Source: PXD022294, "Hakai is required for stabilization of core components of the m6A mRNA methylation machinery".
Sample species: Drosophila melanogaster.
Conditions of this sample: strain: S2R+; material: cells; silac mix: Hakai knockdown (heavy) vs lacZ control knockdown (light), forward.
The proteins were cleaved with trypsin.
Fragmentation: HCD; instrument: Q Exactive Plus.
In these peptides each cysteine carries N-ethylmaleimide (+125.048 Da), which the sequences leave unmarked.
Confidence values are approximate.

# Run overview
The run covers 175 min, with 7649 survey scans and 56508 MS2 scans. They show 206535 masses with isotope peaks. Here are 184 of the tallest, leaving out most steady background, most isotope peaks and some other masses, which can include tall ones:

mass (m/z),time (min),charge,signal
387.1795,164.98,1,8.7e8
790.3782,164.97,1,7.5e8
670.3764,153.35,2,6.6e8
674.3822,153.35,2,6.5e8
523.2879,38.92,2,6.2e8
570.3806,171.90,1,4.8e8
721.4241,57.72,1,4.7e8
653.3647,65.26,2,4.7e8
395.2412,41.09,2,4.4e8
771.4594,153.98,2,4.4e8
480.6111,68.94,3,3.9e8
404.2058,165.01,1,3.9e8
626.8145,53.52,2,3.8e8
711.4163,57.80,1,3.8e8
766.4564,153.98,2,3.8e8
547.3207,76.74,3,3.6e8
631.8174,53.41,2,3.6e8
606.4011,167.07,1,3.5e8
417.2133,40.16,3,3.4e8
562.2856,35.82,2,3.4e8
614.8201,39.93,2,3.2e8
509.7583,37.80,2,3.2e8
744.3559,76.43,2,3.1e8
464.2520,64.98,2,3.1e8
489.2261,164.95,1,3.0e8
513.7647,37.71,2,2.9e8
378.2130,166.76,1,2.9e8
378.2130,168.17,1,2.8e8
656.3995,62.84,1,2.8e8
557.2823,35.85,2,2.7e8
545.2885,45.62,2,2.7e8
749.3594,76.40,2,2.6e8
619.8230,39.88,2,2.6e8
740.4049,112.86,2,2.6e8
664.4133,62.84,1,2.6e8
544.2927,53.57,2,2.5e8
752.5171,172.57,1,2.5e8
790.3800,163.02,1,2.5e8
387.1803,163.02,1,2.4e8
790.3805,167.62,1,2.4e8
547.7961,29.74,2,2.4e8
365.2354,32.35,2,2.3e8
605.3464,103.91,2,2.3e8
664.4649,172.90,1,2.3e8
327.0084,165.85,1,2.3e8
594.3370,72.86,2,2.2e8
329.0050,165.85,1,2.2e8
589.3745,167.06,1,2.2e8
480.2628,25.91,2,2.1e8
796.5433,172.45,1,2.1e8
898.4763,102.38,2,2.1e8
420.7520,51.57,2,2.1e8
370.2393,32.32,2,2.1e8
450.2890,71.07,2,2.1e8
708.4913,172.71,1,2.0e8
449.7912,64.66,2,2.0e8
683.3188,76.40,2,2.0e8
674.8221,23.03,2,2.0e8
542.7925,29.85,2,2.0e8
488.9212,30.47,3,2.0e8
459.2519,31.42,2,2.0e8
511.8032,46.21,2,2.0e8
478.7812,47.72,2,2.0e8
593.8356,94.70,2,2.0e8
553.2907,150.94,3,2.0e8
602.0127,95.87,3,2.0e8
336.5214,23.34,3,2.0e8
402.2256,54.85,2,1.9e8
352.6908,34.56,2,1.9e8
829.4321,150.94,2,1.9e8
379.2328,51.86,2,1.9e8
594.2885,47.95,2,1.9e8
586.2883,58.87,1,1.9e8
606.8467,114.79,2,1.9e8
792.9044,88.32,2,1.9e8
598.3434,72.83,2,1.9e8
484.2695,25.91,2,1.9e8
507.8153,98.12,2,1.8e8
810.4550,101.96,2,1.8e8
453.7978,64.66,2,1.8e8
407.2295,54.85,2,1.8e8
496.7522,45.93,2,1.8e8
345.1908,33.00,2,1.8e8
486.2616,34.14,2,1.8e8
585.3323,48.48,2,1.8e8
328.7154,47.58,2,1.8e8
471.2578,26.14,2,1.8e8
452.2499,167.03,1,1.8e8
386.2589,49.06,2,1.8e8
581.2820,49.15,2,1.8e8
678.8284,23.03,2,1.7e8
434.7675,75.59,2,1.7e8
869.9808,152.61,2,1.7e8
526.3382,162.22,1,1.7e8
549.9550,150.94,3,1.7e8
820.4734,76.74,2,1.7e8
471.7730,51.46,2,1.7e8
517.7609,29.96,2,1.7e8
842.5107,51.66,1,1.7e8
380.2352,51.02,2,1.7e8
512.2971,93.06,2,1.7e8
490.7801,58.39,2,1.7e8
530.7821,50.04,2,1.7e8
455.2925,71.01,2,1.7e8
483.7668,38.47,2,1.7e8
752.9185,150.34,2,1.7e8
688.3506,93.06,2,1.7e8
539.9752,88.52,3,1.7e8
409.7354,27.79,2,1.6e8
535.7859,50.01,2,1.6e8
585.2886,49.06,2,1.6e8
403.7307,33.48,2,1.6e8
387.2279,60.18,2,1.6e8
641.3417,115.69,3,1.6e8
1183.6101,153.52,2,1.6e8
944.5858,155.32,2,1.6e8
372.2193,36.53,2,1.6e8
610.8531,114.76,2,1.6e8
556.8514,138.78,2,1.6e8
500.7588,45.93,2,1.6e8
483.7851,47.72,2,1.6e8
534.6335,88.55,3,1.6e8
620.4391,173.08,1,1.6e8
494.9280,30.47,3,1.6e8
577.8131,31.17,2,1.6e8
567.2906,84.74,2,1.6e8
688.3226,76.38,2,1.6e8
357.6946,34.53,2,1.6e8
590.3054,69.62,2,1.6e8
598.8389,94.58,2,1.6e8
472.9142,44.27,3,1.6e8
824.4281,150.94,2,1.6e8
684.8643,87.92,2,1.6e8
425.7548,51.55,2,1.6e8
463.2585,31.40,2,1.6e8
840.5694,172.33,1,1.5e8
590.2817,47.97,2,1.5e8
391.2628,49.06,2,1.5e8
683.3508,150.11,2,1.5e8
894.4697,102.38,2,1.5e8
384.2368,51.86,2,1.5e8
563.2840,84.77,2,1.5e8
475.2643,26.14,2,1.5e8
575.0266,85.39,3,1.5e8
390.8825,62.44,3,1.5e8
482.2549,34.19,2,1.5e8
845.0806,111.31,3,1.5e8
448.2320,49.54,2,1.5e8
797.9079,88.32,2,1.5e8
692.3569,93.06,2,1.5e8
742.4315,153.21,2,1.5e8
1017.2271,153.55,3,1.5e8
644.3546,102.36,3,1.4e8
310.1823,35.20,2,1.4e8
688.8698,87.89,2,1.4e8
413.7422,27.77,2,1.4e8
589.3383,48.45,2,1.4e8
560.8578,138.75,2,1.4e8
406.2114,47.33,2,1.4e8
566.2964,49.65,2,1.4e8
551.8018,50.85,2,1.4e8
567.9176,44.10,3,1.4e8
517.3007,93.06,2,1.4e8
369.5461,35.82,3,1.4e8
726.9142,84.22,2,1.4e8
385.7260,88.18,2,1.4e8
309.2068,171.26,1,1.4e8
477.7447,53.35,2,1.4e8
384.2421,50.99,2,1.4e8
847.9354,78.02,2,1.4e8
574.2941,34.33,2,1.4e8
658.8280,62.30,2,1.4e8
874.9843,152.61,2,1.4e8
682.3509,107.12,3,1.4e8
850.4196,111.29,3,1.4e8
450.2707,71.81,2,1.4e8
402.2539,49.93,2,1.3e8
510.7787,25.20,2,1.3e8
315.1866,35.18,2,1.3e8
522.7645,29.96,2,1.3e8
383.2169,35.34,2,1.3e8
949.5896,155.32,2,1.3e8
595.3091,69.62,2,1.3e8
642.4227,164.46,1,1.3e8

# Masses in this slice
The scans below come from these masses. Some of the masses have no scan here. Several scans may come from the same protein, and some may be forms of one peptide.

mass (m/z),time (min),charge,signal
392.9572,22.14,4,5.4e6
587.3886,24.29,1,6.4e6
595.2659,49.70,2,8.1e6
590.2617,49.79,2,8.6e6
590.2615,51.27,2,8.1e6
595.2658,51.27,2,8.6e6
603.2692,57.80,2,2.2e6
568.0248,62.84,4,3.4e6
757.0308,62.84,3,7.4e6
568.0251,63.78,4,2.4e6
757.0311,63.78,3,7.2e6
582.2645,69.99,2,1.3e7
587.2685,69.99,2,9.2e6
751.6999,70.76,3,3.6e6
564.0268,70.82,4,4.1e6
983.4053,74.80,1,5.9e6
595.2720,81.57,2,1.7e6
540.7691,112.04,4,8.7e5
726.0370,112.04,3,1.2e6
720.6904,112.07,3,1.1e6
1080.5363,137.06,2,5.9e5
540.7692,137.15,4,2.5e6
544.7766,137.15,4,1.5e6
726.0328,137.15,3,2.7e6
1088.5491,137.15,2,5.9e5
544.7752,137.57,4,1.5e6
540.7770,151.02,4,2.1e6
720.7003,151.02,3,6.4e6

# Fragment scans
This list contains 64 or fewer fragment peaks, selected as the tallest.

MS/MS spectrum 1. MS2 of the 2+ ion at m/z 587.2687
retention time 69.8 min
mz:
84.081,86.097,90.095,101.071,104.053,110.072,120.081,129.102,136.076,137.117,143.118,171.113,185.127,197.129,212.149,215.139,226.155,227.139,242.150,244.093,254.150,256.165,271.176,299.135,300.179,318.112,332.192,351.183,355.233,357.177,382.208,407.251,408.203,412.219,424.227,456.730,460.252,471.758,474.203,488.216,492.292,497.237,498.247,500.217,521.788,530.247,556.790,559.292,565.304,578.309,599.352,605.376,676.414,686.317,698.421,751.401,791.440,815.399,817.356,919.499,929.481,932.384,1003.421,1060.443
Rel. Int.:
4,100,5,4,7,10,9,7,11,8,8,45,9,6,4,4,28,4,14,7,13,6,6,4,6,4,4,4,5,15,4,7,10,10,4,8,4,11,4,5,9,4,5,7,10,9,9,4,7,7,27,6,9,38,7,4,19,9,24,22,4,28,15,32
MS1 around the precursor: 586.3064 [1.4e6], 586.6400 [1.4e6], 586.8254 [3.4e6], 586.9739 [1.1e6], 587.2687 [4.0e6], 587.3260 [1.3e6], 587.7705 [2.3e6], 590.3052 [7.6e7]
Assignment: LGADMVSCSR[Label:13C(6)15N(4)]
Confidence: confident, 99%
Protein: GH11341p (Rpn5, Q9V3Z4)
Peak assignments: 86.10 imm. L/I | 104.05 imm. M | 143.12 a2 | 171.11 b2 | 185.13 y1 | 242.15 b3 | 244.09 int GAD | 254.15 y2-H2O | 318.11 int ADM | 357.18 b4 | 488.22 b5 | 500.22 y3 | 686.32 y5 | 817.36 y6 | 932.38 y7 | 1003.42 y8 | 1060.44 y9

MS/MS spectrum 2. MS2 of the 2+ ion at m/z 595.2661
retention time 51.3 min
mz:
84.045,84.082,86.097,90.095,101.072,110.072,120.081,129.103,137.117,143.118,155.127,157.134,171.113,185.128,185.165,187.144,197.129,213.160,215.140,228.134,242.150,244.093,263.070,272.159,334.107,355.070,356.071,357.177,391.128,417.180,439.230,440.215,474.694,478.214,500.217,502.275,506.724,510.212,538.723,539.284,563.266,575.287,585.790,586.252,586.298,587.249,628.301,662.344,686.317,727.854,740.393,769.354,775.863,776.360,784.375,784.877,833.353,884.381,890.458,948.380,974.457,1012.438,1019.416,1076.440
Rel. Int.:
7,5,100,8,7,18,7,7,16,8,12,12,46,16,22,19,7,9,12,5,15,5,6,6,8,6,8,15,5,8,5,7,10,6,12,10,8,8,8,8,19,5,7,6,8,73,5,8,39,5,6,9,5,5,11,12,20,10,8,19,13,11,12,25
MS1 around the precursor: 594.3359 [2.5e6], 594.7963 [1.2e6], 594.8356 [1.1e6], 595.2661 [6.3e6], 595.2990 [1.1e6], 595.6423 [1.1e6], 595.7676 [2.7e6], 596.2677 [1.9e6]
Against scan 1, the neutral mass is about 15.99 Da heavier. Shared peaks include that scan's b2, b3, b4, y1, y3 and y5. Moved by the same mass: scan 1's y6 to 833.35, y7 to 948.38, y8 to 1019.42, y9 to 1076.44.
Assignment: LGADM[Oxidation]VSCSR[Label:13C(6)15N(4)]
Confidence: confident, 99%
Protein: GH11341p (Rpn5, Q9V3Z4)
Peak assignments: 86.10 imm. L/I | 143.12 a2 | 171.11 b2 | 185.13 y1 | 242.15 b3 | 244.09 int GAD | 263.07 int DM[Oxidation] | 272.16 y2 | 334.11 int ADM[Oxidation] | 357.18 b4 | 391.13 int GADM[Oxidation] | 417.18 y6++ | 440.22 b5-CH4SO | 474.69 y7++ | 478.21 y8-CH4SO++ | 500.22 y3 | 506.72 y9-CH4SO++ | 510.21 y8++ | 538.72 y9++ | 539.28 b6-CH4SO | 563.27 prec-CH4SO++ | 587.25 y4 | 686.32 y5 | 769.35 y6-CH4SO | 833.35 y6 | 884.38 y7-CH4SO | 948.38 y7 | 1012.44 y9-CH4SO | 1019.42 y8 | 1076.44 y9

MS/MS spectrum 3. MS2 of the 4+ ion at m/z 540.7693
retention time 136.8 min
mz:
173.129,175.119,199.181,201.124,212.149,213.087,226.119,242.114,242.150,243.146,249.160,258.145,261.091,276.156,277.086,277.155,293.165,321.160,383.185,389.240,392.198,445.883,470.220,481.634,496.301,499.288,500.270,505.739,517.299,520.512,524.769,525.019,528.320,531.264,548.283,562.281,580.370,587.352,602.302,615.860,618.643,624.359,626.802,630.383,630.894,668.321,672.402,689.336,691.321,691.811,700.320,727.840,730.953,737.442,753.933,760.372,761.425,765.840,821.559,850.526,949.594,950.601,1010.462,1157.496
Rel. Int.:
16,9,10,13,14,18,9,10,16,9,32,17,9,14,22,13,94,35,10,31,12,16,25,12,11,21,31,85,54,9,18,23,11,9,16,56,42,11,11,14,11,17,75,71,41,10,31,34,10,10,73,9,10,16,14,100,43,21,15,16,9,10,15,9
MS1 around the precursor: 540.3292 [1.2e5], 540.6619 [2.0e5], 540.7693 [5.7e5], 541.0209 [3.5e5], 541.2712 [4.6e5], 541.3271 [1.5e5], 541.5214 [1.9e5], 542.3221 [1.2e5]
Assignment: KNPDAFHEAIEM[Oxidation]MLQLEK
Confidence: confident, 99%
Protein: GH11341p (Rpn5, Q9V3Z4)
Peak assignments: 213.09 int PD | 226.12 b2-NH3 | 242.15 int LQ | 243.15 b2 | 258.15 y2-H2O | 276.16 y2 | 277.09 int EM[Oxidation] | 389.24 y3 | 470.22 b8++ | 499.29 y4-H2O | 500.27 y4-NH3 | 505.74 b9++ | 517.30 y4 | 524.77 prec-CH4SO++++ | 525.02 prec-CH4SO++++ 13C | 562.28 b10++ | 626.80 b11++ | 630.38 y5 | 691.32 b12-H2O++ | 691.81 b12-NH3++ | 700.32 b12++ | 761.43 y6 | 765.84 b13++ | 1010.46 b9
Another precursor seems to contribute: GTTVTPIVLLQALHR, 3+, precursor 540.33. Ions: 175.12 y1 | 496.30 y4 | 624.36 y5 | 737.44 y6 | 850.53 y7 | 949.59 y8

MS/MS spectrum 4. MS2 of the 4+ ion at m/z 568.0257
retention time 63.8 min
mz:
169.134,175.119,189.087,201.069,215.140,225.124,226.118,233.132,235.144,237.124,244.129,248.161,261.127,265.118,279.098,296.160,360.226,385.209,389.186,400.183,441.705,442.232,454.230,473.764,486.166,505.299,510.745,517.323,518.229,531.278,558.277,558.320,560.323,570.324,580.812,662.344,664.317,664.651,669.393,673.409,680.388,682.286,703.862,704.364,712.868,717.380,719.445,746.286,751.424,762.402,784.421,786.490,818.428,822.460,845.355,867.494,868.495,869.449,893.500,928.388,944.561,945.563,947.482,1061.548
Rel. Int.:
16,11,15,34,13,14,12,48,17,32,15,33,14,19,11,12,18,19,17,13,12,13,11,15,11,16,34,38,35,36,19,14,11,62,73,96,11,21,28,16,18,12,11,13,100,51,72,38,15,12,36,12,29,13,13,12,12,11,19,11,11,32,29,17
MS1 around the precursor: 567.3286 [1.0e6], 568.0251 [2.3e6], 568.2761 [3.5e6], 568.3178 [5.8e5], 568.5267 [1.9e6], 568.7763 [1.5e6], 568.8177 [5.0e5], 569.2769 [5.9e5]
Assignment: M[Oxidation]IQECVTYVDKTPDKETK
Confidence: confident, 99%
Protein: GH11341p (Rpn5, Q9V3Z4)
Peak assignments: 233.13 a2 | 237.12 int TY-CO | 244.13 int DK | 248.16 y2 | 261.13 b2 | 265.12 int TY | 389.19 b3 | 442.23 int DKTP | 454.23 b4-CH4SO | 473.76 y8++ | 486.17 int QEC | 505.30 y4 | 518.23 b4 | 531.28 y9++ | 580.81 y10++ | 662.34 y11++ | 682.29 b5-CH4SO | 703.86 y12-H2O++ | 704.36 y12-H2O++ 13C | 712.87 y12++ | 717.38 y6 | 746.29 b5 | 762.40 y13++ | 818.43 y7 | 845.36 b6 | 928.39 b7-H2O | 1061.55 y9

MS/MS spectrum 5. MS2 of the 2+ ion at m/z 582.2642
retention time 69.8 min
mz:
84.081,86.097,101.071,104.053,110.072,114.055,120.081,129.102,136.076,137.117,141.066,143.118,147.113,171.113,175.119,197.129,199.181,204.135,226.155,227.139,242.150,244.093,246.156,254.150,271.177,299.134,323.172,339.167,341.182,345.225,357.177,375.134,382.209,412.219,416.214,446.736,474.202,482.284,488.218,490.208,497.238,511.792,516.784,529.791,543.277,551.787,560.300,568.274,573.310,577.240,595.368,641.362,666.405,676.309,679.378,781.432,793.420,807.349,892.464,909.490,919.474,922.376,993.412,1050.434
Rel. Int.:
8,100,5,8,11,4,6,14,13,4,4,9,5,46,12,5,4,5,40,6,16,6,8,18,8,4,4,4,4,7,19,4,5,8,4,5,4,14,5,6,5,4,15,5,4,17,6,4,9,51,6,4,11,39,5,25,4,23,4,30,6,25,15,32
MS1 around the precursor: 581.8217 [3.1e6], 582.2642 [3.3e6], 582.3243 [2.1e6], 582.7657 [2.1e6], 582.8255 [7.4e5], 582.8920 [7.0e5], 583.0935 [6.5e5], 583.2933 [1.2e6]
Relative to scan 1, the neutral mass is about 10.01 Da lighter. Shared peaks include scan 1's b2, b3, b4 and b5. Shifted by that mass: scan 1's y1 to 175.12, y3 to 490.21, y5 to 676.31, y6 to 807.35, y7 to 922.38.
Assignment: LGADMVSCSR
Confidence: confident, 99%
Protein: GH11341p (Rpn5, Q9V3Z4)
Peak assignments: 86.10 imm. L/I | 104.05 imm. M | 143.12 a2 | 171.11 b2 | 175.12 y1 | 242.15 b3 | 244.09 int GAD | 339.17 b4-H2O | 357.18 b4 | 375.13 int GADM | 488.22 b5 | 490.21 y3 | 577.24 y4 | 676.31 y5 | 807.35 y6 | 922.38 y7 | 993.41 y8 | 1050.43 y9

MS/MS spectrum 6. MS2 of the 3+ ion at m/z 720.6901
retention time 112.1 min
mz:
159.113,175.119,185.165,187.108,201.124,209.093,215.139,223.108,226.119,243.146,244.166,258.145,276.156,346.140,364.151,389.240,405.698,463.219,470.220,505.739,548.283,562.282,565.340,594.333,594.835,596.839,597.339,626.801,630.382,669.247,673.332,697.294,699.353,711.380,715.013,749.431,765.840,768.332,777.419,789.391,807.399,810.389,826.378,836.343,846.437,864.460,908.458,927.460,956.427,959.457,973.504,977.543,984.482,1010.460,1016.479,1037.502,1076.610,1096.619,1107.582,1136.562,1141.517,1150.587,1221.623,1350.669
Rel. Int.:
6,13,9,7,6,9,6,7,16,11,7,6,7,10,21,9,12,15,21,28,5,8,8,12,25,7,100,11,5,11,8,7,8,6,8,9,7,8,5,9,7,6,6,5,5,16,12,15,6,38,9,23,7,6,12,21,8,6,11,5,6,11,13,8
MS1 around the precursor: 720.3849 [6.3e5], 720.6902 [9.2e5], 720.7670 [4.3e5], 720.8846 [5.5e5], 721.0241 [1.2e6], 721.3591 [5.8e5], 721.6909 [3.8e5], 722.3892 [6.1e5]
Same neutral mass as scan 3, in a different charge state, but 25 min earlier. A modification may sit on another residue here, which would move the fragments between the two sites. Shared peaks include scan 3's b8++, b9++, b10++, b11++, b13++, y2, y3 and y5.
Assignment: KNPDAFHEAIEMM[Oxidation]LQLEK
Confidence: fairly confident, 95%
Protein: GH11341p (Rpn5, Q9V3Z4)
Peak assignments: 226.12 b2-NH3 | 243.15 b2 | 258.15 y2-H2O | 276.16 y2 | 389.24 y3 | 405.70 b7++ | 470.22 b8++ | 505.74 b9++ | 562.28 b10++ | 626.80 b11++ | 630.38 y5 | 673.33 b6 | 697.29 int PDAFHE | 699.35 prec-CH4SO+++ | 715.01 prec-NH3+++ | 765.84 b13++ | 777.42 y6 | 810.39 b7 | 908.46 y7 | 927.46 y16-CH4SO++ | 959.46 y16++ | 973.50 y8-CH4SO | 984.48 y17-CH4SO++ | 1016.48 y17++ | 1037.50 y8 | 1150.59 y9 | 1221.62 y10 | 1350.67 y11

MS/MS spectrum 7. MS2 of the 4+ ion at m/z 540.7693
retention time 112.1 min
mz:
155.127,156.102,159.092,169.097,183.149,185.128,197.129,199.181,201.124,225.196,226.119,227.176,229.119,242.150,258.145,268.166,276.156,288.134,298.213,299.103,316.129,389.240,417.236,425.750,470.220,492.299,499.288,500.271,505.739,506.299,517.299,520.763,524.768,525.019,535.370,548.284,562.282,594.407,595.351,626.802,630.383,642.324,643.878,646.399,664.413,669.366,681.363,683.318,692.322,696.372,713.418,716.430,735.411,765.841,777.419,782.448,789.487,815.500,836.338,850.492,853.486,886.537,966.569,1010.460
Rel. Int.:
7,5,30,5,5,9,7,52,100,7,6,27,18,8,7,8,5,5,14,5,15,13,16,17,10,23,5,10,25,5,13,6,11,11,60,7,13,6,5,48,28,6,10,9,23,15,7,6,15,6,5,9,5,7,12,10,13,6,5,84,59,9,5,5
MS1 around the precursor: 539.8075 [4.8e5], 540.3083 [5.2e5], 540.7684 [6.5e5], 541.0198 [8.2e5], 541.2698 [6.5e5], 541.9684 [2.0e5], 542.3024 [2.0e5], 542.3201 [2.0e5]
The same precursor as scan 3, but 25 min earlier. A modification may sit on another residue here, which would move the fragments between the two sites. Recurring here: scan 3's b9++, b10++, b11++, b13++, y2, y3, y4 and y5.
Assignment: KNPDAFHEAIEMM[Oxidation]LQLEK
Confidence: confident, 99%
Protein: GH11341p (Rpn5, Q9V3Z4)
Peak assignments: 226.12 b2-NH3 | 258.15 y2-H2O | 276.16 y2 | 389.24 y3 | 470.22 b8++ | 499.29 y4-H2O | 500.27 y4-NH3 | 505.74 b9++ | 517.30 y4 | 524.77 prec-CH4SO++++ | 525.02 prec-CH4SO++++ 13C | 562.28 b10++ | 626.80 b11++ | 630.38 y5 | 683.32 b12-H2O++ | 692.32 b12++ | 713.42 y6-CH4SO | 765.84 b13++ | 777.42 y6
Another precursor seems to contribute: IIALYVM[Oxidation]IK, 2+, precursor 540.33. Ions: 227.18 b2 | 298.21 b3 | 506.30 y4 | 669.37 y5 | 782.45 y6 | 853.49 y7 | 966.57 y8

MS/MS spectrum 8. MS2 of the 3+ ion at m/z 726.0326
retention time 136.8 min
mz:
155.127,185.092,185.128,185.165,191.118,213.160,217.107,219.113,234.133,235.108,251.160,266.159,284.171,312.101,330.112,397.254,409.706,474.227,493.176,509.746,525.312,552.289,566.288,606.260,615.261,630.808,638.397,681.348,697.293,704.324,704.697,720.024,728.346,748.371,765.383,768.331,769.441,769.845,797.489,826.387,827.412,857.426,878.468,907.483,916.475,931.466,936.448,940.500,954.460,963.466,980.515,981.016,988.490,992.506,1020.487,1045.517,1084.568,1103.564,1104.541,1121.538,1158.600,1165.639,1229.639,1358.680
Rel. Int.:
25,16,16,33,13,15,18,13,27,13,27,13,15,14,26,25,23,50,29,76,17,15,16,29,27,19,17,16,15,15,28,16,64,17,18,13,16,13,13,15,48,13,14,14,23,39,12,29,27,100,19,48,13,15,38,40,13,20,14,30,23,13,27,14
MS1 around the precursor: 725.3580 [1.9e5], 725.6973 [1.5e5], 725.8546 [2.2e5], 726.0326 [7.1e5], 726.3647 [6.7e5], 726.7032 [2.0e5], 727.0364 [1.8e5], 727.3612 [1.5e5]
Assignment: K[Label:13C(6)15N(2)]NPDAFHEAIEM[Oxidation]MLQLEK[Label:13C(6)15N(2)]
Confidence: confident, 98%
Protein: GH11341p (Rpn5, Q9V3Z4)
Peak assignments: 155.13 y1 | 185.13 int AI | 191.12 int AF-CO | 219.11 int AF | 234.13 b2-NH3 | 251.16 b2 | 266.16 y2-H2O | 284.17 y2 | 397.25 y3 | 409.71 b7++ | 474.23 b8++ | 509.75 b9++ | 525.31 y4 | 566.29 b10++ | 630.81 b11++ | 638.40 y5 | 681.35 b6 | 697.29 int PDAFHE | 704.32 b12++ | 704.70 prec-CH4SO+++ | 720.02 prec-H2O+++ | 748.37 y12++ | 769.44 y6 | 769.85 b13++ | 826.39 b14++ | 857.43 y14++ | 916.48 y7 | 931.47 y16-CH4SO++ | 954.46 y16-H2O++ | 963.47 y16++ | 988.49 y17-CH4SO++ | 1020.49 y17++ | 1045.52 y8 | 1158.60 y9 | 1165.64 y10-CH4SO | 1229.64 y10 | 1358.68 y11

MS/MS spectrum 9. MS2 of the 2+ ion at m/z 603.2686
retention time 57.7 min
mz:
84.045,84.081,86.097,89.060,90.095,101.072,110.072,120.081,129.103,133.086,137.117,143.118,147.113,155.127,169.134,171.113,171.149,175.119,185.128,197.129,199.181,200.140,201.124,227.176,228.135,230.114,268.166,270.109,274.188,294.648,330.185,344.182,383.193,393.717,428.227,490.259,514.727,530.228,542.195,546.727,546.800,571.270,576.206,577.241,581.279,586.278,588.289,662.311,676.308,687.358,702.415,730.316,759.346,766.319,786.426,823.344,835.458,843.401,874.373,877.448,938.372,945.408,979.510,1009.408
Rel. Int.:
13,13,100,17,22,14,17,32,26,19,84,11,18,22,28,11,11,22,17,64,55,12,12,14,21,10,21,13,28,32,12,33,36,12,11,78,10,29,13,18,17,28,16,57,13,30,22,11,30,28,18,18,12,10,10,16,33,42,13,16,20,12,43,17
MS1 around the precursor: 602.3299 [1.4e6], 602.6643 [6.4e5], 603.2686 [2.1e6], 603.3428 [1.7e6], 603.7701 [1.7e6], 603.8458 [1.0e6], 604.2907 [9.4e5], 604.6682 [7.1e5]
Against scan 5, the neutral mass is about 42.01 Da heavier. The peaks in common include that scan's y1, y4 and y5. Moved by the same mass: scan 5's b5 to 530.23.
Assignment: [Delta:H(2)C(2)]-LGADM[Oxidation]VSCSR
Confidence: fairly confident, 90%
Protein: GH11341p (Rpn5, Q9V3Z4)
Peak assignments: 86.10 imm. L/I | 169.13 a2 | 175.12 y1 | 197.13 b2 | 268.17 b3 | 383.19 b4 | 530.23 b5 | 571.27 prec-CH4SO++ | 577.24 y4 | 676.31 y5 | 759.35 y6-CH4SO | 823.34 y6 | 874.37 y7-CH4SO | 938.37 y7 | 945.41 y8-CH4SO | 1009.41 y8

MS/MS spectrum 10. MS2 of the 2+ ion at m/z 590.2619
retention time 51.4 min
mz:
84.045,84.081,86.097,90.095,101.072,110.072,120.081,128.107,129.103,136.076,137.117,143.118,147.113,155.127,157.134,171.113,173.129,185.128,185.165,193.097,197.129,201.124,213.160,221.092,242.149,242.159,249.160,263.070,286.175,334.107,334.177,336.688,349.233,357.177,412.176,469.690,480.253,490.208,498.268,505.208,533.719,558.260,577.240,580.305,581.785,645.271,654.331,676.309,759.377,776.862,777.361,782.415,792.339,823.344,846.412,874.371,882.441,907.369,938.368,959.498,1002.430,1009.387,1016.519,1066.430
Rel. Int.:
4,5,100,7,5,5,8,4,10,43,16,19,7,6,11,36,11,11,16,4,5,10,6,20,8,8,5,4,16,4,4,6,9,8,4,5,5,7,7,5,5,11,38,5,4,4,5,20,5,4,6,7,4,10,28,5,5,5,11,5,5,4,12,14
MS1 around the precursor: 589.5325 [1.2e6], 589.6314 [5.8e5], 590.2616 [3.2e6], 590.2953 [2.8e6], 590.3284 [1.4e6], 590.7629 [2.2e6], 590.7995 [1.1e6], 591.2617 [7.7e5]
Relative to scan 2, the neutral mass is about 10.01 Da lighter. The peaks in common include that scan's b2, b3 and b4. Moved by the same mass, divided by the ion's charge: that scan's y3 to 490.21, y4 to 577.24, y5 to 676.31, y6 to 823.34, y6++ to 412.18.
Assignment: LGADM[Oxidation]VSCSR
Confidence: confident, 99%
Protein: GH11341p (Rpn5, Q9V3Z4)
Peak assignments: 86.10 imm. L/I | 143.12 a2 | 171.11 b2 | 242.15 b3 | 263.07 int DM[Oxidation] | 334.11 int ADM[Oxidation] | 357.18 b4 | 412.18 y6++ | 469.69 y7++ | 490.21 y3 | 505.21 y8++ | 533.72 y9++ | 558.26 prec-CH4SO++ | 577.24 y4 | 676.31 y5 | 823.34 y6 | 874.37 y7-CH4SO | 938.37 y7 | 1002.43 y9-CH4SO | 1066.43 y9

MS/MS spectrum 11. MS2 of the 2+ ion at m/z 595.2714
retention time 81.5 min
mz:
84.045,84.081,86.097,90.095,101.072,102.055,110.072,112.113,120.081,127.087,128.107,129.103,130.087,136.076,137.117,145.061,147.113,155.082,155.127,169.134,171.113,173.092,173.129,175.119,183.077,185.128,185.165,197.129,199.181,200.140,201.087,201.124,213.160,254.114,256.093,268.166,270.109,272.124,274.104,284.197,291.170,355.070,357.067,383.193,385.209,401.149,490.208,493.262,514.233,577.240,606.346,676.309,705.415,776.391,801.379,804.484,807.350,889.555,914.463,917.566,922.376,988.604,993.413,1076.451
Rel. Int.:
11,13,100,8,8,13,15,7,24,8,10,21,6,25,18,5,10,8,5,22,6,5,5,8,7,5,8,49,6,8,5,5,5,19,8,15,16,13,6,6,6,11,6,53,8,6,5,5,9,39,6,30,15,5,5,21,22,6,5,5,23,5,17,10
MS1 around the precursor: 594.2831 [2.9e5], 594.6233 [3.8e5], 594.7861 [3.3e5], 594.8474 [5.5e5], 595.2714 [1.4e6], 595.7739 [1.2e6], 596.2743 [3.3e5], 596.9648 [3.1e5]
Against scan 9, the neutral mass is about 15.99 Da lighter. Shared peaks include that scan's b2, b3, b4, y1, y4 and y5. Shifted by that mass: scan 9's b5 to 514.23, y6 to 807.35, y7 to 922.38, y8 to 993.41.
Assignment: [Delta:H(2)C(2)]-LGADMVSCSR
Confidence: fairly confident, 85%
Protein: GH11341p (Rpn5, Q9V3Z4)
Peak assignments: 86.10 imm. L/I | 112.11 a1 | 169.13 a2 | 175.12 y1 | 197.13 b2 | 268.17 b3 | 383.19 b4 | 490.21 y3 | 514.23 b5 | 577.24 y4 | 676.31 y5 | 807.35 y6 | 922.38 y7 | 993.41 y8

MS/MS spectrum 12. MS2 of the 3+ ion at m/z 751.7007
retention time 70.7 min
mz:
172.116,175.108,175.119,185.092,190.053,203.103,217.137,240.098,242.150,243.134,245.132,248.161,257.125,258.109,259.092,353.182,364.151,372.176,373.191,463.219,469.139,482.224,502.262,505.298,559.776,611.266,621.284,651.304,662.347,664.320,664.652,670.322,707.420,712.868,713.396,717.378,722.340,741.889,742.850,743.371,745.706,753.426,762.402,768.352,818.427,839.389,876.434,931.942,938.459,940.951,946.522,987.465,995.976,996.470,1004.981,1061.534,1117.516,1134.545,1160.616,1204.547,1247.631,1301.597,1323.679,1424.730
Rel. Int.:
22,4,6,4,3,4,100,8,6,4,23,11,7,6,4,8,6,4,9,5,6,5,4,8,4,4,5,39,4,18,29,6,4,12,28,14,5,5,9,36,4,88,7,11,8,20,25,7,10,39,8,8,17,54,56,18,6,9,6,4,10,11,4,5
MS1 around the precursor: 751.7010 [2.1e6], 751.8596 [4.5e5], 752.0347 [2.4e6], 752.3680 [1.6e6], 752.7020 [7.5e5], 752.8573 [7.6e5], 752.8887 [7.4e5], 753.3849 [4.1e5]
Relative to scan 4, this peptide measures about 15.99 Da lighter. Shared peaks include that scan's y2, y4, y6, y7, y11++, y12++ and y13++. Shifted by that mass: that scan's b2 to 245.13, b3 to 373.19.
Assignment: MIQECVTYVDKTPDKETK
Confidence: confident, 99%
Protein: GH11341p (Rpn5, Q9V3Z4)
Peak assignments: 217.14 a2 | 240.10 int QE-H2O | 242.15 int IQ | 245.13 b2 | 248.16 y2 | 258.11 int QE | 373.19 b3 | 505.30 y4 | 662.35 y11++ | 670.32 y16+++ | 712.87 y12++ | 717.38 y6 | 762.40 y13++ | 818.43 y7 | 876.43 y14++ | 931.94 y15-H2O++ | 940.95 y15++ | 946.52 y8 | 995.98 y16-H2O++ | 996.47 y16-NH3++ | 1004.98 y16++ | 1160.62 y10 | 1323.68 y11 | 1424.73 y12

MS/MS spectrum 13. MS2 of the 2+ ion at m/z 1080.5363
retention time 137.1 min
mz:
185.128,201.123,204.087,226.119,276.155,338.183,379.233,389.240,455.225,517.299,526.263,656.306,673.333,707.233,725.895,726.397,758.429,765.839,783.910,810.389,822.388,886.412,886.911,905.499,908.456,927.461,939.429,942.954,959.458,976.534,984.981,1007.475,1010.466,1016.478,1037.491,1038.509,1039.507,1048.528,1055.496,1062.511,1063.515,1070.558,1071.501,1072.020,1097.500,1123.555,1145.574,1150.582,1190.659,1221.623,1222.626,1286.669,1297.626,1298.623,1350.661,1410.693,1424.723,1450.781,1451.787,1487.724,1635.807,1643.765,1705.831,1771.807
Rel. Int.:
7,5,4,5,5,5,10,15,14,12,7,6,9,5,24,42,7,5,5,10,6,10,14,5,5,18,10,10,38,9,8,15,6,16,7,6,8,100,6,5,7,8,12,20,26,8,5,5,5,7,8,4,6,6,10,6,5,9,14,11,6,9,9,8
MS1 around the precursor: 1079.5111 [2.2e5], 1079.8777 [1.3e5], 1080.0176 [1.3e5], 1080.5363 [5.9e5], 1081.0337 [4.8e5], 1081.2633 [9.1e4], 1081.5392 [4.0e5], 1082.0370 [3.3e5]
Assignment: KNPDAFHEAIEM[Oxidation]MLQLEK
Confidence: tentative, 45%
Lower-ranked matches: KNPDAFHEAIEMM[Oxidation]LQLEK (tentative, 45%)
Protein: GH11341p (Rpn5, Q9V3Z4)
Peak assignments (first sequence): 185.13 int AI | 226.12 b2-NH3 | 276.16 y2 | 389.24 y3 | 455.23 b4 | 517.30 y4 | 526.26 b5 | 656.31 b6-NH3 | 673.33 b6 | 765.84 b13++ | 810.39 b7 | 822.39 b14++ | 886.41 b15++ | 886.91 b15++ 13C | 908.46 y7 | 927.46 y16-CH4SO++ | 939.43 b8 | 942.95 b16++ | 959.46 y16++ | 1007.48 b17++ | 1010.47 b9 | 1016.48 y17++ | 1037.49 y8 | 1048.53 prec-CH4SO++ | 1072.02 prec-NH3++ | 1123.56 b10 | 1150.58 y9 | 1221.62 y10 | 1222.63 y10 13C | 1286.67 y11-CH4SO | 1350.66 y11 | 1487.72 y12 | 1643.77 b14 | 1705.83 y14 | 1771.81 b15

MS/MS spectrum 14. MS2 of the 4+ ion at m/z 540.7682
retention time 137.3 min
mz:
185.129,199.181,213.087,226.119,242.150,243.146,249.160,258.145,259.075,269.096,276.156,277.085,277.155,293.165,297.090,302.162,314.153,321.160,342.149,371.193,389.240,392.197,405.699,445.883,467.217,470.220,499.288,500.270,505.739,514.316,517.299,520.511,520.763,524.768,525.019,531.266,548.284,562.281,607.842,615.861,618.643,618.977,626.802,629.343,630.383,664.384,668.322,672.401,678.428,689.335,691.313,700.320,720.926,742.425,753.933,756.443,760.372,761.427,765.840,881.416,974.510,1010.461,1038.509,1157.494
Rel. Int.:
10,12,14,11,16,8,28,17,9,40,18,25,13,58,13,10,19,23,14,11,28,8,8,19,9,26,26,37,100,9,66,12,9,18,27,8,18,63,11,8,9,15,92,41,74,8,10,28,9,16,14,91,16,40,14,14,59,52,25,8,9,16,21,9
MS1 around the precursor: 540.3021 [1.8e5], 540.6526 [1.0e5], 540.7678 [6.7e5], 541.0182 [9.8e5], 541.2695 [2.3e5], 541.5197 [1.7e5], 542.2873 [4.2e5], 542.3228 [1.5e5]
The same precursor as scan 3 and at about the same time. Recurring here: that scan's b11++, b12++, b13++, y2, y3, y4, y5 and y6.
Assignment: KNPDAFHEAIEM[Oxidation]MLQLEK
Confidence: confident, 99%
Protein: GH11341p (Rpn5, Q9V3Z4)
Peak assignments: 185.13 int AI | 213.09 int PD | 226.12 b2-NH3 | 242.15 int LQ | 243.15 b2 | 258.15 y2-H2O | 259.08 int EM[Oxidation]-H2O | 276.16 y2 | 277.09 int EM[Oxidation] | 371.19 int QLE | 389.24 y3 | 405.70 b7++ | 467.22 b12+++ | 470.22 b8++ | 499.29 y4-H2O | 500.27 y4-NH3 | 505.74 b9++ | 517.30 y4 | 524.77 prec-CH4SO++++ | 525.02 prec-CH4SO++++ 13C | 562.28 b10++ | 626.80 b11++ | 630.38 y5 | 691.31 b12-H2O++ | 700.32 b12++ | 761.43 y6 | 765.84 b13++ | 1010.46 b9

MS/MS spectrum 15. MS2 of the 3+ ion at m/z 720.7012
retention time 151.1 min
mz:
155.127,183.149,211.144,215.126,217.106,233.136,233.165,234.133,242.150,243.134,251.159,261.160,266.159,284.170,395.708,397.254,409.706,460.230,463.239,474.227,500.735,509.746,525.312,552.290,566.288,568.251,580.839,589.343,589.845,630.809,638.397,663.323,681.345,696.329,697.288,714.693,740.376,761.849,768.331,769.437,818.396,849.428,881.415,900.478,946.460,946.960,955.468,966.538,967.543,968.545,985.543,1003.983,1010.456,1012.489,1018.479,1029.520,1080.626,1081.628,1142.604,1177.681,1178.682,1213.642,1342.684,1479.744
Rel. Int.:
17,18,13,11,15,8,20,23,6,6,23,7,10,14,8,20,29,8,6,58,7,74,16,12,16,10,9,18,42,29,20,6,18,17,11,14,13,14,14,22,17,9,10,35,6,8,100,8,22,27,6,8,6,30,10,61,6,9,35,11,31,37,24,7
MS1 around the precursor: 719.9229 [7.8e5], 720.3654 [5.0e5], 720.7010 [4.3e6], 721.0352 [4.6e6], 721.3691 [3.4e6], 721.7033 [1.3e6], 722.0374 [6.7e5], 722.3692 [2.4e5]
Compared with scan 8, the neutral mass is about 15.99 Da lighter. Shared peaks include scan 8's b10++, b11++, y1, y2, y3, y4, y5 and y6. Moved by the same mass, divided by the ion's charge: scan 8's b12++ to 696.33, b13++ to 761.85, y7 to 900.48, y8 to 1029.52, y9 to 1142.60.
Assignment: K[Label:13C(6)15N(2)]NPDAFHEAIEMMLQLEK[Label:13C(6)15N(2)]
Confidence: confident, 99%
Protein: GH11341p (Rpn5, Q9V3Z4)
Peak assignments: 155.13 y1 | 234.13 b2-NH3 | 242.15 int LQ | 243.13 int IE | 251.16 b2 | 266.16 y2-H2O | 284.17 y2 | 397.25 y3 | 409.71 b7++ | 463.24 b4 | 474.23 b8++ | 500.74 b9-H2O++ | 509.75 b9++ | 525.31 y4 | 566.29 b10++ | 568.25 int PDAFH | 630.81 b11++ | 638.40 y5 | 681.35 b6 | 696.33 b12++ | 714.69 prec-H2O+++ | 740.38 y12++ | 761.85 b13++ | 769.44 y6 | 818.40 b7 | 849.43 y14++ | 900.48 y7 | 946.46 y16-H2O++ | 946.96 y16-NH3++ | 955.47 y16++ | 1003.98 y17-NH3++ | 1012.49 y17++ | 1018.48 b9 | 1029.52 y8 | 1142.60 y9 | 1213.64 y10 | 1342.68 y11 | 1479.74 y12

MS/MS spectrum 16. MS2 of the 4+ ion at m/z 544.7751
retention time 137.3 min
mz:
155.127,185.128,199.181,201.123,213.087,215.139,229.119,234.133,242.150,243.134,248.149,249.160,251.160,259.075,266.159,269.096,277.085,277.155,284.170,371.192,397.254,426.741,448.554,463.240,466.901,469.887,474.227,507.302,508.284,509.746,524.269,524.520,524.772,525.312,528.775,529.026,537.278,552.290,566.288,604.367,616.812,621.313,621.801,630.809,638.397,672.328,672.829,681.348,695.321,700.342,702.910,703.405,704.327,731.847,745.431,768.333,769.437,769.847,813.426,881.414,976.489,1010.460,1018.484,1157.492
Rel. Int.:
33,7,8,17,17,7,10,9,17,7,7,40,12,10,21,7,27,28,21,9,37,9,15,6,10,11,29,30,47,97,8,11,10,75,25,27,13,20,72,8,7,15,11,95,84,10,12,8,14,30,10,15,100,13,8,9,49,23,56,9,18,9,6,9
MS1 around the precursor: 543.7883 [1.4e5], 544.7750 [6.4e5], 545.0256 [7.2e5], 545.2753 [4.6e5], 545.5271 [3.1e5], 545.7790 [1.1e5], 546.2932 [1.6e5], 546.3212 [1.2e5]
The same neutral mass as scan 8, at another charge. The peaks in common include scan 8's b12++, b13++, y1, y2, y3, y4, y5 and y6.
Assignment: K[Label:13C(6)15N(2)]NPDAFHEAIEM[Oxidation]MLQLEK[Label:13C(6)15N(2)]
Confidence: confident, 99%
Protein: GH11341p (Rpn5, Q9V3Z4)
Peak assignments: 155.13 y1 | 185.13 int AI | 213.09 int PD | 215.14 int IE-CO | 234.13 b2-NH3 | 242.15 int LQ | 243.13 int IE | 251.16 b2 | 259.08 int EM[Oxidation]-H2O | 266.16 y2-H2O | 277.09 int EM[Oxidation] | 284.17 y2 | 371.19 int QLE | 397.25 y3 | 463.24 b4 | 469.89 b12+++ | 474.23 b8++ | 507.30 y4-H2O | 508.28 y4-NH3 | 509.75 b9++ | 525.31 y4 | 528.78 prec-CH4SO++++ | 529.03 prec-CH4SO++++ 13C | 566.29 b10++ | 621.80 b11-H2O++ | 630.81 b11++ | 638.40 y5 | 681.35 b6 | 695.32 b12-H2O++ | 704.33 b12++ | 769.44 y6 | 769.85 b13++ | 881.41 b15-H2O++ | 1018.48 b9

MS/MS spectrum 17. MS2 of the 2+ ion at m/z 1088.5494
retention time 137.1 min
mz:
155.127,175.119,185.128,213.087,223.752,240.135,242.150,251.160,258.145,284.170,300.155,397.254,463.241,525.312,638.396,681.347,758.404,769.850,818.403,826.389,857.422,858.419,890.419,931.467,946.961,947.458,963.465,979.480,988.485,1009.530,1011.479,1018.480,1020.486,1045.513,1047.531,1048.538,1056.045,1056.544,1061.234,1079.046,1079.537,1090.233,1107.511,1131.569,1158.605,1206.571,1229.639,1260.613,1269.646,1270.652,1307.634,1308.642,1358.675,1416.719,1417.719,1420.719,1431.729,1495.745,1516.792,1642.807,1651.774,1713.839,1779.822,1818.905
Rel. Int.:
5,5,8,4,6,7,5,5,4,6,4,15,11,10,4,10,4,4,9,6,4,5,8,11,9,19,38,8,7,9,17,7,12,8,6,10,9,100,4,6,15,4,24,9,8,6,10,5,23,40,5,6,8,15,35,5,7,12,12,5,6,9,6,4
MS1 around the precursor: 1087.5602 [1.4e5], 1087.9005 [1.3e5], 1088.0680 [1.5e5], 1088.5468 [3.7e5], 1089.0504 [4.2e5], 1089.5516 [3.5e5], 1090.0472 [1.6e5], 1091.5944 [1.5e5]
Same neutral mass as scan 8, at another charge and at about the same time. Shared peaks include scan 8's y5, y8, y9, y10, y11, y14++, y16++ and y17++.
Assignment: K[Label:13C(6)15N(2)]NPDAFHEAIEM[Oxidation]MLQLEK[Label:13C(6)15N(2)]
Confidence: tentative, 55%
Lower-ranked matches: K[Label:13C(6)15N(2)]NPDAFHEAIEMM[Oxidation]LQLEK[Label:13C(6)15N(2)] (tentative, 45%)
Protein: GH11341p (Rpn5, Q9V3Z4)
Peak assignments (first sequence): 155.13 y1 | 185.13 int AI | 213.09 int PD | 242.15 int LQ | 251.16 b2 | 284.17 y2 | 397.25 y3 | 463.24 b4 | 525.31 y4 | 638.40 y5 | 681.35 b6 | 769.85 b13++ | 818.40 b7 | 826.39 b14++ | 857.42 y14++ | 890.42 b15++ | 931.47 y16-CH4SO++ | 946.96 b16++ | 947.46 b8 | 963.47 y16++ | 988.49 y17-CH4SO++ | 1011.48 b17++ | 1018.48 b9 | 1020.49 y17++ | 1045.51 y8 | 1056.54 prec-CH4SO++ | 1079.54 prec-H2O++ | 1131.57 b10 | 1158.61 y9 | 1229.64 y10 | 1260.61 b11 | 1358.68 y11 | 1495.75 y12 | 1642.81 y13 | 1651.77 b14 | 1713.84 y14 | 1779.82 b15

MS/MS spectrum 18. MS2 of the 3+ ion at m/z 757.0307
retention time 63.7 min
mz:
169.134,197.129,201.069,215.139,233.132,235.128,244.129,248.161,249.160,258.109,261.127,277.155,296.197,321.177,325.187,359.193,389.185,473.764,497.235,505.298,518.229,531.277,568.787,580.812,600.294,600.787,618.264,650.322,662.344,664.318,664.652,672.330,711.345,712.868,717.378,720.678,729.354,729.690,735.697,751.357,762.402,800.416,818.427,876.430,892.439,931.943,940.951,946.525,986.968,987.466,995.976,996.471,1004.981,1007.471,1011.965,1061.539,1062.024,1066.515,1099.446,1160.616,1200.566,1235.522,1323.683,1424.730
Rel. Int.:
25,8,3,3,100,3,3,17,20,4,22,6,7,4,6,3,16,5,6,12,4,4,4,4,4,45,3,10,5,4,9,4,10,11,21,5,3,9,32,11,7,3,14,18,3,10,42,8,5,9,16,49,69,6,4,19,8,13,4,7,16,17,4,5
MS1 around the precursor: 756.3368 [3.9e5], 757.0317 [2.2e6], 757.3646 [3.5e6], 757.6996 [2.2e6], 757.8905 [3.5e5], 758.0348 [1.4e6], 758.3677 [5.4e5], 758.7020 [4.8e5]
Same neutral mass as scan 4, at another charge and at about the same time. Recurring here: that scan's y7, y8++, y9, y9++, y10++, y11++, y12++ and y13++.
Assignment: M[Oxidation]IQECVTYVDKTPDKETK
Confidence: confident, 99%
Protein: GH11341p (Rpn5, Q9V3Z4)
Peak assignments: 197.13 b2-CH4SO | 233.13 a2 | 244.13 int DK | 248.16 y2 | 258.11 int QE | 261.13 b2 | 325.19 b3-CH4SO | 359.19 y6++ | 389.19 b3 | 473.76 y8++ | 505.30 y4 | 518.23 b4 | 531.28 y9++ | 580.81 y10++ | 662.34 y11++ | 712.87 y12++ | 717.38 y6 | 735.70 prec-CH4SO+++ | 751.36 prec-NH3+++ | 762.40 y13++ | 800.42 y7-H2O | 818.43 y7 | 876.43 y14++ | 931.94 y15-H2O++ | 940.95 y15++ | 946.53 y8 | 995.98 y16-H2O++ | 996.47 y16-NH3++ | 1004.98 y16++ | 1061.54 y9 | 1160.62 y10 | 1323.68 y11 | 1424.73 y12
Another precursor seems to contribute: YICDNQDTISSK, 2+, precursor 756.34. Ions: 277.16 b2 | 321.18 y3 | 892.44 y8 | 1007.47 y9 | 1235.52 y10

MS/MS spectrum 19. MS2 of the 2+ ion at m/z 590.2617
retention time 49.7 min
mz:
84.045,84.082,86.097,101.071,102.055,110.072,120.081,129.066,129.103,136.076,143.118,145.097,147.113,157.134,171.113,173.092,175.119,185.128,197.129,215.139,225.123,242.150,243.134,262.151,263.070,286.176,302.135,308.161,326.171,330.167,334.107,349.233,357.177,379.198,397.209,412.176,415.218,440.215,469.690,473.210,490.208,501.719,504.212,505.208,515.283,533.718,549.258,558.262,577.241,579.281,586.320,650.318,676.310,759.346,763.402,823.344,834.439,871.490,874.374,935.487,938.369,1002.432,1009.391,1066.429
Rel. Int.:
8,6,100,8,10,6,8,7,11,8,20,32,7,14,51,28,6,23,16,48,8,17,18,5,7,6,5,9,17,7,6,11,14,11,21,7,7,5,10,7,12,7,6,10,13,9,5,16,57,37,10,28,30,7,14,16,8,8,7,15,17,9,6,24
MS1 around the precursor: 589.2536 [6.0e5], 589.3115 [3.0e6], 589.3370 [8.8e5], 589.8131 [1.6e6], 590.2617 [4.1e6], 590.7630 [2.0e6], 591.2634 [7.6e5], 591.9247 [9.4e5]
Same precursor as scan 10, but 2 min earlier. The peaks in common include scan 10's y5, y6, y6++, y7, y7++, y8++, y9 and y9++.
Assignment: LGADM[Oxidation]VSCSR
Confidence: confident, 99%
Protein: GH11341p (Rpn5, Q9V3Z4)
Peak assignments: 86.10 imm. L/I | 101.07 int GA-CO | 129.07 int GA | 143.12 a2 | 171.11 b2 | 175.12 y1 | 242.15 b3 | 262.15 y2 | 263.07 int DM[Oxidation] | 334.11 int ADM[Oxidation] | 357.18 b4 | 412.18 y6++ | 440.22 b5-CH4SO | 469.69 y7++ | 473.21 y8-CH4SO++ | 490.21 y3 | 501.72 y9-CH4SO++ | 504.21 b5 | 505.21 y8++ | 533.72 y9++ | 558.26 prec-CH4SO++ | 577.24 y4 | 676.31 y5 | 759.35 y6-CH4SO | 823.34 y6 | 874.37 y7-CH4SO | 938.37 y7 | 1002.43 y9-CH4SO | 1066.43 y9
Another precursor seems to contribute: EITALAPSTM[Oxidation]K, 2+, precursor 589.31. Ions: 147.11 y1 | 243.13 b2 | 415.22 b4 | 579.28 y5 | 650.32 y6 | 763.40 y7 | 834.44 y8 | 935.49 y9

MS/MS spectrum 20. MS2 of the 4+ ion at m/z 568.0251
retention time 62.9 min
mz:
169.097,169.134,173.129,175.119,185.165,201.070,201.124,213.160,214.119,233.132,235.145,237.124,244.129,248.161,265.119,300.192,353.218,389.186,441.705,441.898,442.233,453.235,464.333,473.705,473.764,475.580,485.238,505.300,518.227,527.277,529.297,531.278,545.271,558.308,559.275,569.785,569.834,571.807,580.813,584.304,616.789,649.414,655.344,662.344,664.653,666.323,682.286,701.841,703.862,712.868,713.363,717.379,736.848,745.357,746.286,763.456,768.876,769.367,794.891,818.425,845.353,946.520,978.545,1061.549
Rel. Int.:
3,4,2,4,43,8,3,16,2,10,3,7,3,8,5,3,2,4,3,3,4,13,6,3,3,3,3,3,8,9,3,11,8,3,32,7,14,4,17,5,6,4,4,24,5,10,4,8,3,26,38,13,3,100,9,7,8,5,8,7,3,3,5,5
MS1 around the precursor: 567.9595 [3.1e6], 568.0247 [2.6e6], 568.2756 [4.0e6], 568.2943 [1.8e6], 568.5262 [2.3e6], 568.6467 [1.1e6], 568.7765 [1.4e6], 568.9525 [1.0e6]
Same neutral mass as scan 18, in a different charge state. The peaks in common include scan 18's y7, y8, y8++, y9, y9++, y10++, y11++ and y12++.
Assignment: M[Oxidation]IQECVTYVDKTPDKETK
Confidence: confident, 99%
Protein: GH11341p (Rpn5, Q9V3Z4)
Peak assignments: 233.13 a2 | 248.16 y2 | 389.19 b3 | 441.90 y11+++ | 442.23 int DKTP | 473.76 y8++ | 475.58 y12+++ | 505.30 y4 | 518.23 b4 | 531.28 y9++ | 571.81 y10-H2O++ | 580.81 y10++ | 662.34 y11++ | 682.29 b5-CH4SO | 703.86 y12-H2O++ | 712.87 y12++ | 717.38 y6 | 746.29 b5 | 818.43 y7 | 845.35 b6 | 946.52 y8 | 1061.55 y9

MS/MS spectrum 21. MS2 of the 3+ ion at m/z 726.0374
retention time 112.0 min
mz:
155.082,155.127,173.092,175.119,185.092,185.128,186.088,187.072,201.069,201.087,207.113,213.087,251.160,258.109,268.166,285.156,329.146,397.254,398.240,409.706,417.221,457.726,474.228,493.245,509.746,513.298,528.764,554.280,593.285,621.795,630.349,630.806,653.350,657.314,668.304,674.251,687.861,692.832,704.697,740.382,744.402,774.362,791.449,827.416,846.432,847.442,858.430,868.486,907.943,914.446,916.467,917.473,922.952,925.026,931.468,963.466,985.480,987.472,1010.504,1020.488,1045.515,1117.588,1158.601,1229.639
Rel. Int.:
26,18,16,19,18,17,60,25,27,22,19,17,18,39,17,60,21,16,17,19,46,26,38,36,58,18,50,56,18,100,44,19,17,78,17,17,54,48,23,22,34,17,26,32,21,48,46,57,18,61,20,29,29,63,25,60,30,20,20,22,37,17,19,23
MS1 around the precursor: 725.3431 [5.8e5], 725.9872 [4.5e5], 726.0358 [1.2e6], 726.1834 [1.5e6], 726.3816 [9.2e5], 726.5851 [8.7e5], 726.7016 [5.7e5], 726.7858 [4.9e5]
Same precursor as scan 8, but 25 min earlier. A modification may sit on another residue here, which would move the fragments between the two sites. Shared peaks include that scan's y1, y3, y7, y8, y9, y10, y16++ and y17++.
Assignment: K[Label:13C(6)15N(2)]NPDAFHEAIEMM[Oxidation]LQLEK[Label:13C(6)15N(2)]
Confidence: leaning, 65%
Lower-ranked matches: K[Label:13C(6)15N(2)]NPDAFHEAIEM[Oxidation]MLQLEK[Label:13C(6)15N(2)] (doubtful, 25%)
Protein: GH11341p (Rpn5, Q9V3Z4)
Peak assignments (first sequence): 155.13 y1 | 251.16 b2 | 397.25 y3 | 409.71 b7++ | 474.23 b8++ | 509.75 b9++ | 630.81 b11++ | 704.70 prec-CH4SO+++ | 916.47 y7 | 931.47 y16-CH4SO++ | 963.47 y16++ | 1020.49 y17++ | 1045.52 y8 | 1158.60 y9 | 1229.64 y10

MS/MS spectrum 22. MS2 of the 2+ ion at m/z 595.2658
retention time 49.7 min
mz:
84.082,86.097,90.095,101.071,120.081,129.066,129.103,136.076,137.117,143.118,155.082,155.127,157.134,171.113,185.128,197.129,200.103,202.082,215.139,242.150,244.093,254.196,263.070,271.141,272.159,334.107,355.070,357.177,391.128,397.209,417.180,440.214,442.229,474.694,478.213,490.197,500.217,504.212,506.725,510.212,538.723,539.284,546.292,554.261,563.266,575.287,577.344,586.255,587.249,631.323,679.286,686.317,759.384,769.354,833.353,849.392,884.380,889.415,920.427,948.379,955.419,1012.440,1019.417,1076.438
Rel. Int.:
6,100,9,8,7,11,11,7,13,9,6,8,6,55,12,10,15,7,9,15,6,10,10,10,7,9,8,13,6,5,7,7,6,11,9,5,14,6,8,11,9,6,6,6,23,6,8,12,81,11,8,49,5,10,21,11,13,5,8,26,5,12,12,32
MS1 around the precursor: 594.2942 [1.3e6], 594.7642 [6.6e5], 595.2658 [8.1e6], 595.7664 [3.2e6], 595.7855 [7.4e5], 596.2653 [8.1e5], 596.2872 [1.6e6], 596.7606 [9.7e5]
The same precursor as scan 2, but 2 min earlier. Shared peaks include that scan's y6, y6++, y7, y7++, y8, y8++, y9 and y9++.
Assignment: LGADM[Oxidation]VSCSR[Label:13C(6)15N(4)]
Confidence: confident, 99%
Protein: GH11341p (Rpn5, Q9V3Z4)
Peak assignments: 86.10 imm. L/I | 101.07 int GA-CO | 129.07 int GA | 143.12 a2 | 171.11 b2 | 185.13 y1 | 242.15 b3 | 244.09 int GAD | 263.07 int DM[Oxidation] | 272.16 y2 | 334.11 int ADM[Oxidation] | 357.18 b4 | 391.13 int GADM[Oxidation] | 417.18 y6++ | 440.21 b5-CH4SO | 474.69 y7++ | 478.21 y8-CH4SO++ | 500.22 y3 | 504.21 b5 | 506.73 y9-CH4SO++ | 510.21 y8++ | 538.72 y9++ | 539.28 b6-CH4SO | 563.27 prec-CH4SO++ | 586.26 prec-H2O++ | 587.25 y4 | 686.32 y5 | 769.35 y6-CH4SO | 833.35 y6 | 884.38 y7-CH4SO | 948.38 y7 | 955.42 y8-CH4SO | 1012.44 y9-CH4SO | 1019.42 y8 | 1076.44 y9

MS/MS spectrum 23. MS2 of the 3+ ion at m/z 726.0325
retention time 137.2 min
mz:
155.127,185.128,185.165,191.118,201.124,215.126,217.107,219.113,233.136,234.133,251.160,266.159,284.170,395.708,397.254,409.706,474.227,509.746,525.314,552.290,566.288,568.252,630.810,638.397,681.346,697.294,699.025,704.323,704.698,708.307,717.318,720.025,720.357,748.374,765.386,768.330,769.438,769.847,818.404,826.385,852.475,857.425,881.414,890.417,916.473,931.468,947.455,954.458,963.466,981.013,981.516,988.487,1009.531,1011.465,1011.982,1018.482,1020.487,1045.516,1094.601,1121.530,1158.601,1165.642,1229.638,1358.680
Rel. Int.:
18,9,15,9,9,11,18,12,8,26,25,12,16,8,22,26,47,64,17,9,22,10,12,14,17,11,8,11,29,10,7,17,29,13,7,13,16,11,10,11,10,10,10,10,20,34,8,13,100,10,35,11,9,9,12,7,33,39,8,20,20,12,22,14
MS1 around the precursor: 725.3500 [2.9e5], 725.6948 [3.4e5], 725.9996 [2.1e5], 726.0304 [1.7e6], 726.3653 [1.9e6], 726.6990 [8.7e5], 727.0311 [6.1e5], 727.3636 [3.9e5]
The same precursor as scan 8 and at about the same time. The peaks in common include that scan's y8, y9, y10, y11, y12++, y14++, y16++ and y17++.
Assignment: K[Label:13C(6)15N(2)]NPDAFHEAIEM[Oxidation]MLQLEK[Label:13C(6)15N(2)]
Confidence: confident, 98%
Protein: GH11341p (Rpn5, Q9V3Z4)
Peak assignments: 155.13 y1 | 185.13 int AI | 191.12 int AF-CO | 219.11 int AF | 234.13 b2-NH3 | 251.16 b2 | 266.16 y2-H2O | 284.17 y2 | 397.25 y3 | 409.71 b7++ | 474.23 b8++ | 509.75 b9++ | 525.31 y4 | 566.29 b10++ | 568.25 int PDAFH | 630.81 b11++ | 638.40 y5 | 681.35 b6 | 697.29 int PDAFHE | 704.32 b12++ | 704.70 prec-CH4SO+++ | 720.03 prec-H2O+++ | 720.36 prec-NH3+++ | 748.37 y12++ | 769.44 y6 | 769.85 b13++ | 818.40 b7 | 826.39 b14++ | 852.48 y7-CH4SO | 857.43 y14++ | 881.41 b15-H2O++ | 890.42 b15++ | 916.47 y7 | 931.47 y16-CH4SO++ | 947.46 b8 | 954.46 y16-H2O++ | 963.47 y16++ | 981.52 y8-CH4SO | 988.49 y17-CH4SO++ | 1011.98 y17-NH3++ | 1018.48 b9 | 1020.49 y17++ | 1045.52 y8 | 1094.60 y9-CH4SO | 1158.60 y9 | 1165.64 y10-CH4SO | 1229.64 y10 | 1358.68 y11

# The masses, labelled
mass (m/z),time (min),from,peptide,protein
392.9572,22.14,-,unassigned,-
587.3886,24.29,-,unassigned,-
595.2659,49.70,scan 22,LGADM[Oxidation]VSCSR[Label:13C(6)15N(4)],Rpn5
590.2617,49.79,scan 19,LGADM[Oxidation]VSCSR,Rpn5
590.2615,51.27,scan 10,LGADM[Oxidation]VSCSR,Rpn5
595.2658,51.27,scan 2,LGADM[Oxidation]VSCSR[Label:13C(6)15N(4)],Rpn5
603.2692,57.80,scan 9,[Delta:H(2)C(2)]-LGADM[Oxidation]VSCSR,Rpn5
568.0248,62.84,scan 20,M[Oxidation]IQECVTYVDKTPDKETK,Rpn5
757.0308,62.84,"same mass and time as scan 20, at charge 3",M[Oxidation]IQECVTYVDKTPDKETK,Rpn5
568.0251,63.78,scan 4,M[Oxidation]IQECVTYVDKTPDKETK,Rpn5
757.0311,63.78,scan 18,M[Oxidation]IQECVTYVDKTPDKETK,Rpn5
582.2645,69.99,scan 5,LGADMVSCSR,Rpn5
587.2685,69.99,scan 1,LGADMVSCSR[Label:13C(6)15N(4)],Rpn5
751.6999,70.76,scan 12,MIQECVTYVDKTPDKETK,Rpn5
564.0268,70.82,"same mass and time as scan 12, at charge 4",MIQECVTYVDKTPDKETK,Rpn5
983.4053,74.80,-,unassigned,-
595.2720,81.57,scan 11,[Delta:H(2)C(2)]-LGADMVSCSR,Rpn5
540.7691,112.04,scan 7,KNPDAFHEAIEMM[Oxidation]LQLEK,Rpn5
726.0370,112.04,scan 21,K[Label:13C(6)15N(2)]NPDAFHEAIEMM[Oxidation]LQLEK[Label:13C(6)15N(2)] (site uncertain),Rpn5
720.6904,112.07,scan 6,KNPDAFHEAIEMM[Oxidation]LQLEK,Rpn5
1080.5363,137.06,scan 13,KNPDAFHEAIEM[Oxidation]MLQLEK (site uncertain),Rpn5
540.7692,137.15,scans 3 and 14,KNPDAFHEAIEM[Oxidation]MLQLEK,Rpn5
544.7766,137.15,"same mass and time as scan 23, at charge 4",K[Label:13C(6)15N(2)]NPDAFHEAIEM[Oxidation]MLQLEK[Label:13C(6)15N(2)],Rpn5
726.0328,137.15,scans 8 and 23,K[Label:13C(6)15N(2)]NPDAFHEAIEM[Oxidation]MLQLEK[Label:13C(6)15N(2)],Rpn5
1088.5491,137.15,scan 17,K[Label:13C(6)15N(2)]NPDAFHEAIEM[Oxidation]MLQLEK[Label:13C(6)15N(2)] (site uncertain),Rpn5
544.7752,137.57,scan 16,K[Label:13C(6)15N(2)]NPDAFHEAIEM[Oxidation]MLQLEK[Label:13C(6)15N(2)],Rpn5
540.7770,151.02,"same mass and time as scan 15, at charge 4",K[Label:13C(6)15N(2)]NPDAFHEAIEMMLQLEK[Label:13C(6)15N(2)],Rpn5
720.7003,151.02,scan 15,K[Label:13C(6)15N(2)]NPDAFHEAIEMMLQLEK[Label:13C(6)15N(2)],Rpn5

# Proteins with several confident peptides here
- Scans 1, 2, 3, 4, 5, 6, 7, 8, 9, 10, 11, 12, 13, 14, 15, 16, 17, 18, 19, 20, 21, 22 and 23: 3 peptides of GH11341p (Rpn5, Q9V3Z4). These scans cover residues 35-52, 56-65 and 104-121 of its 502 residues.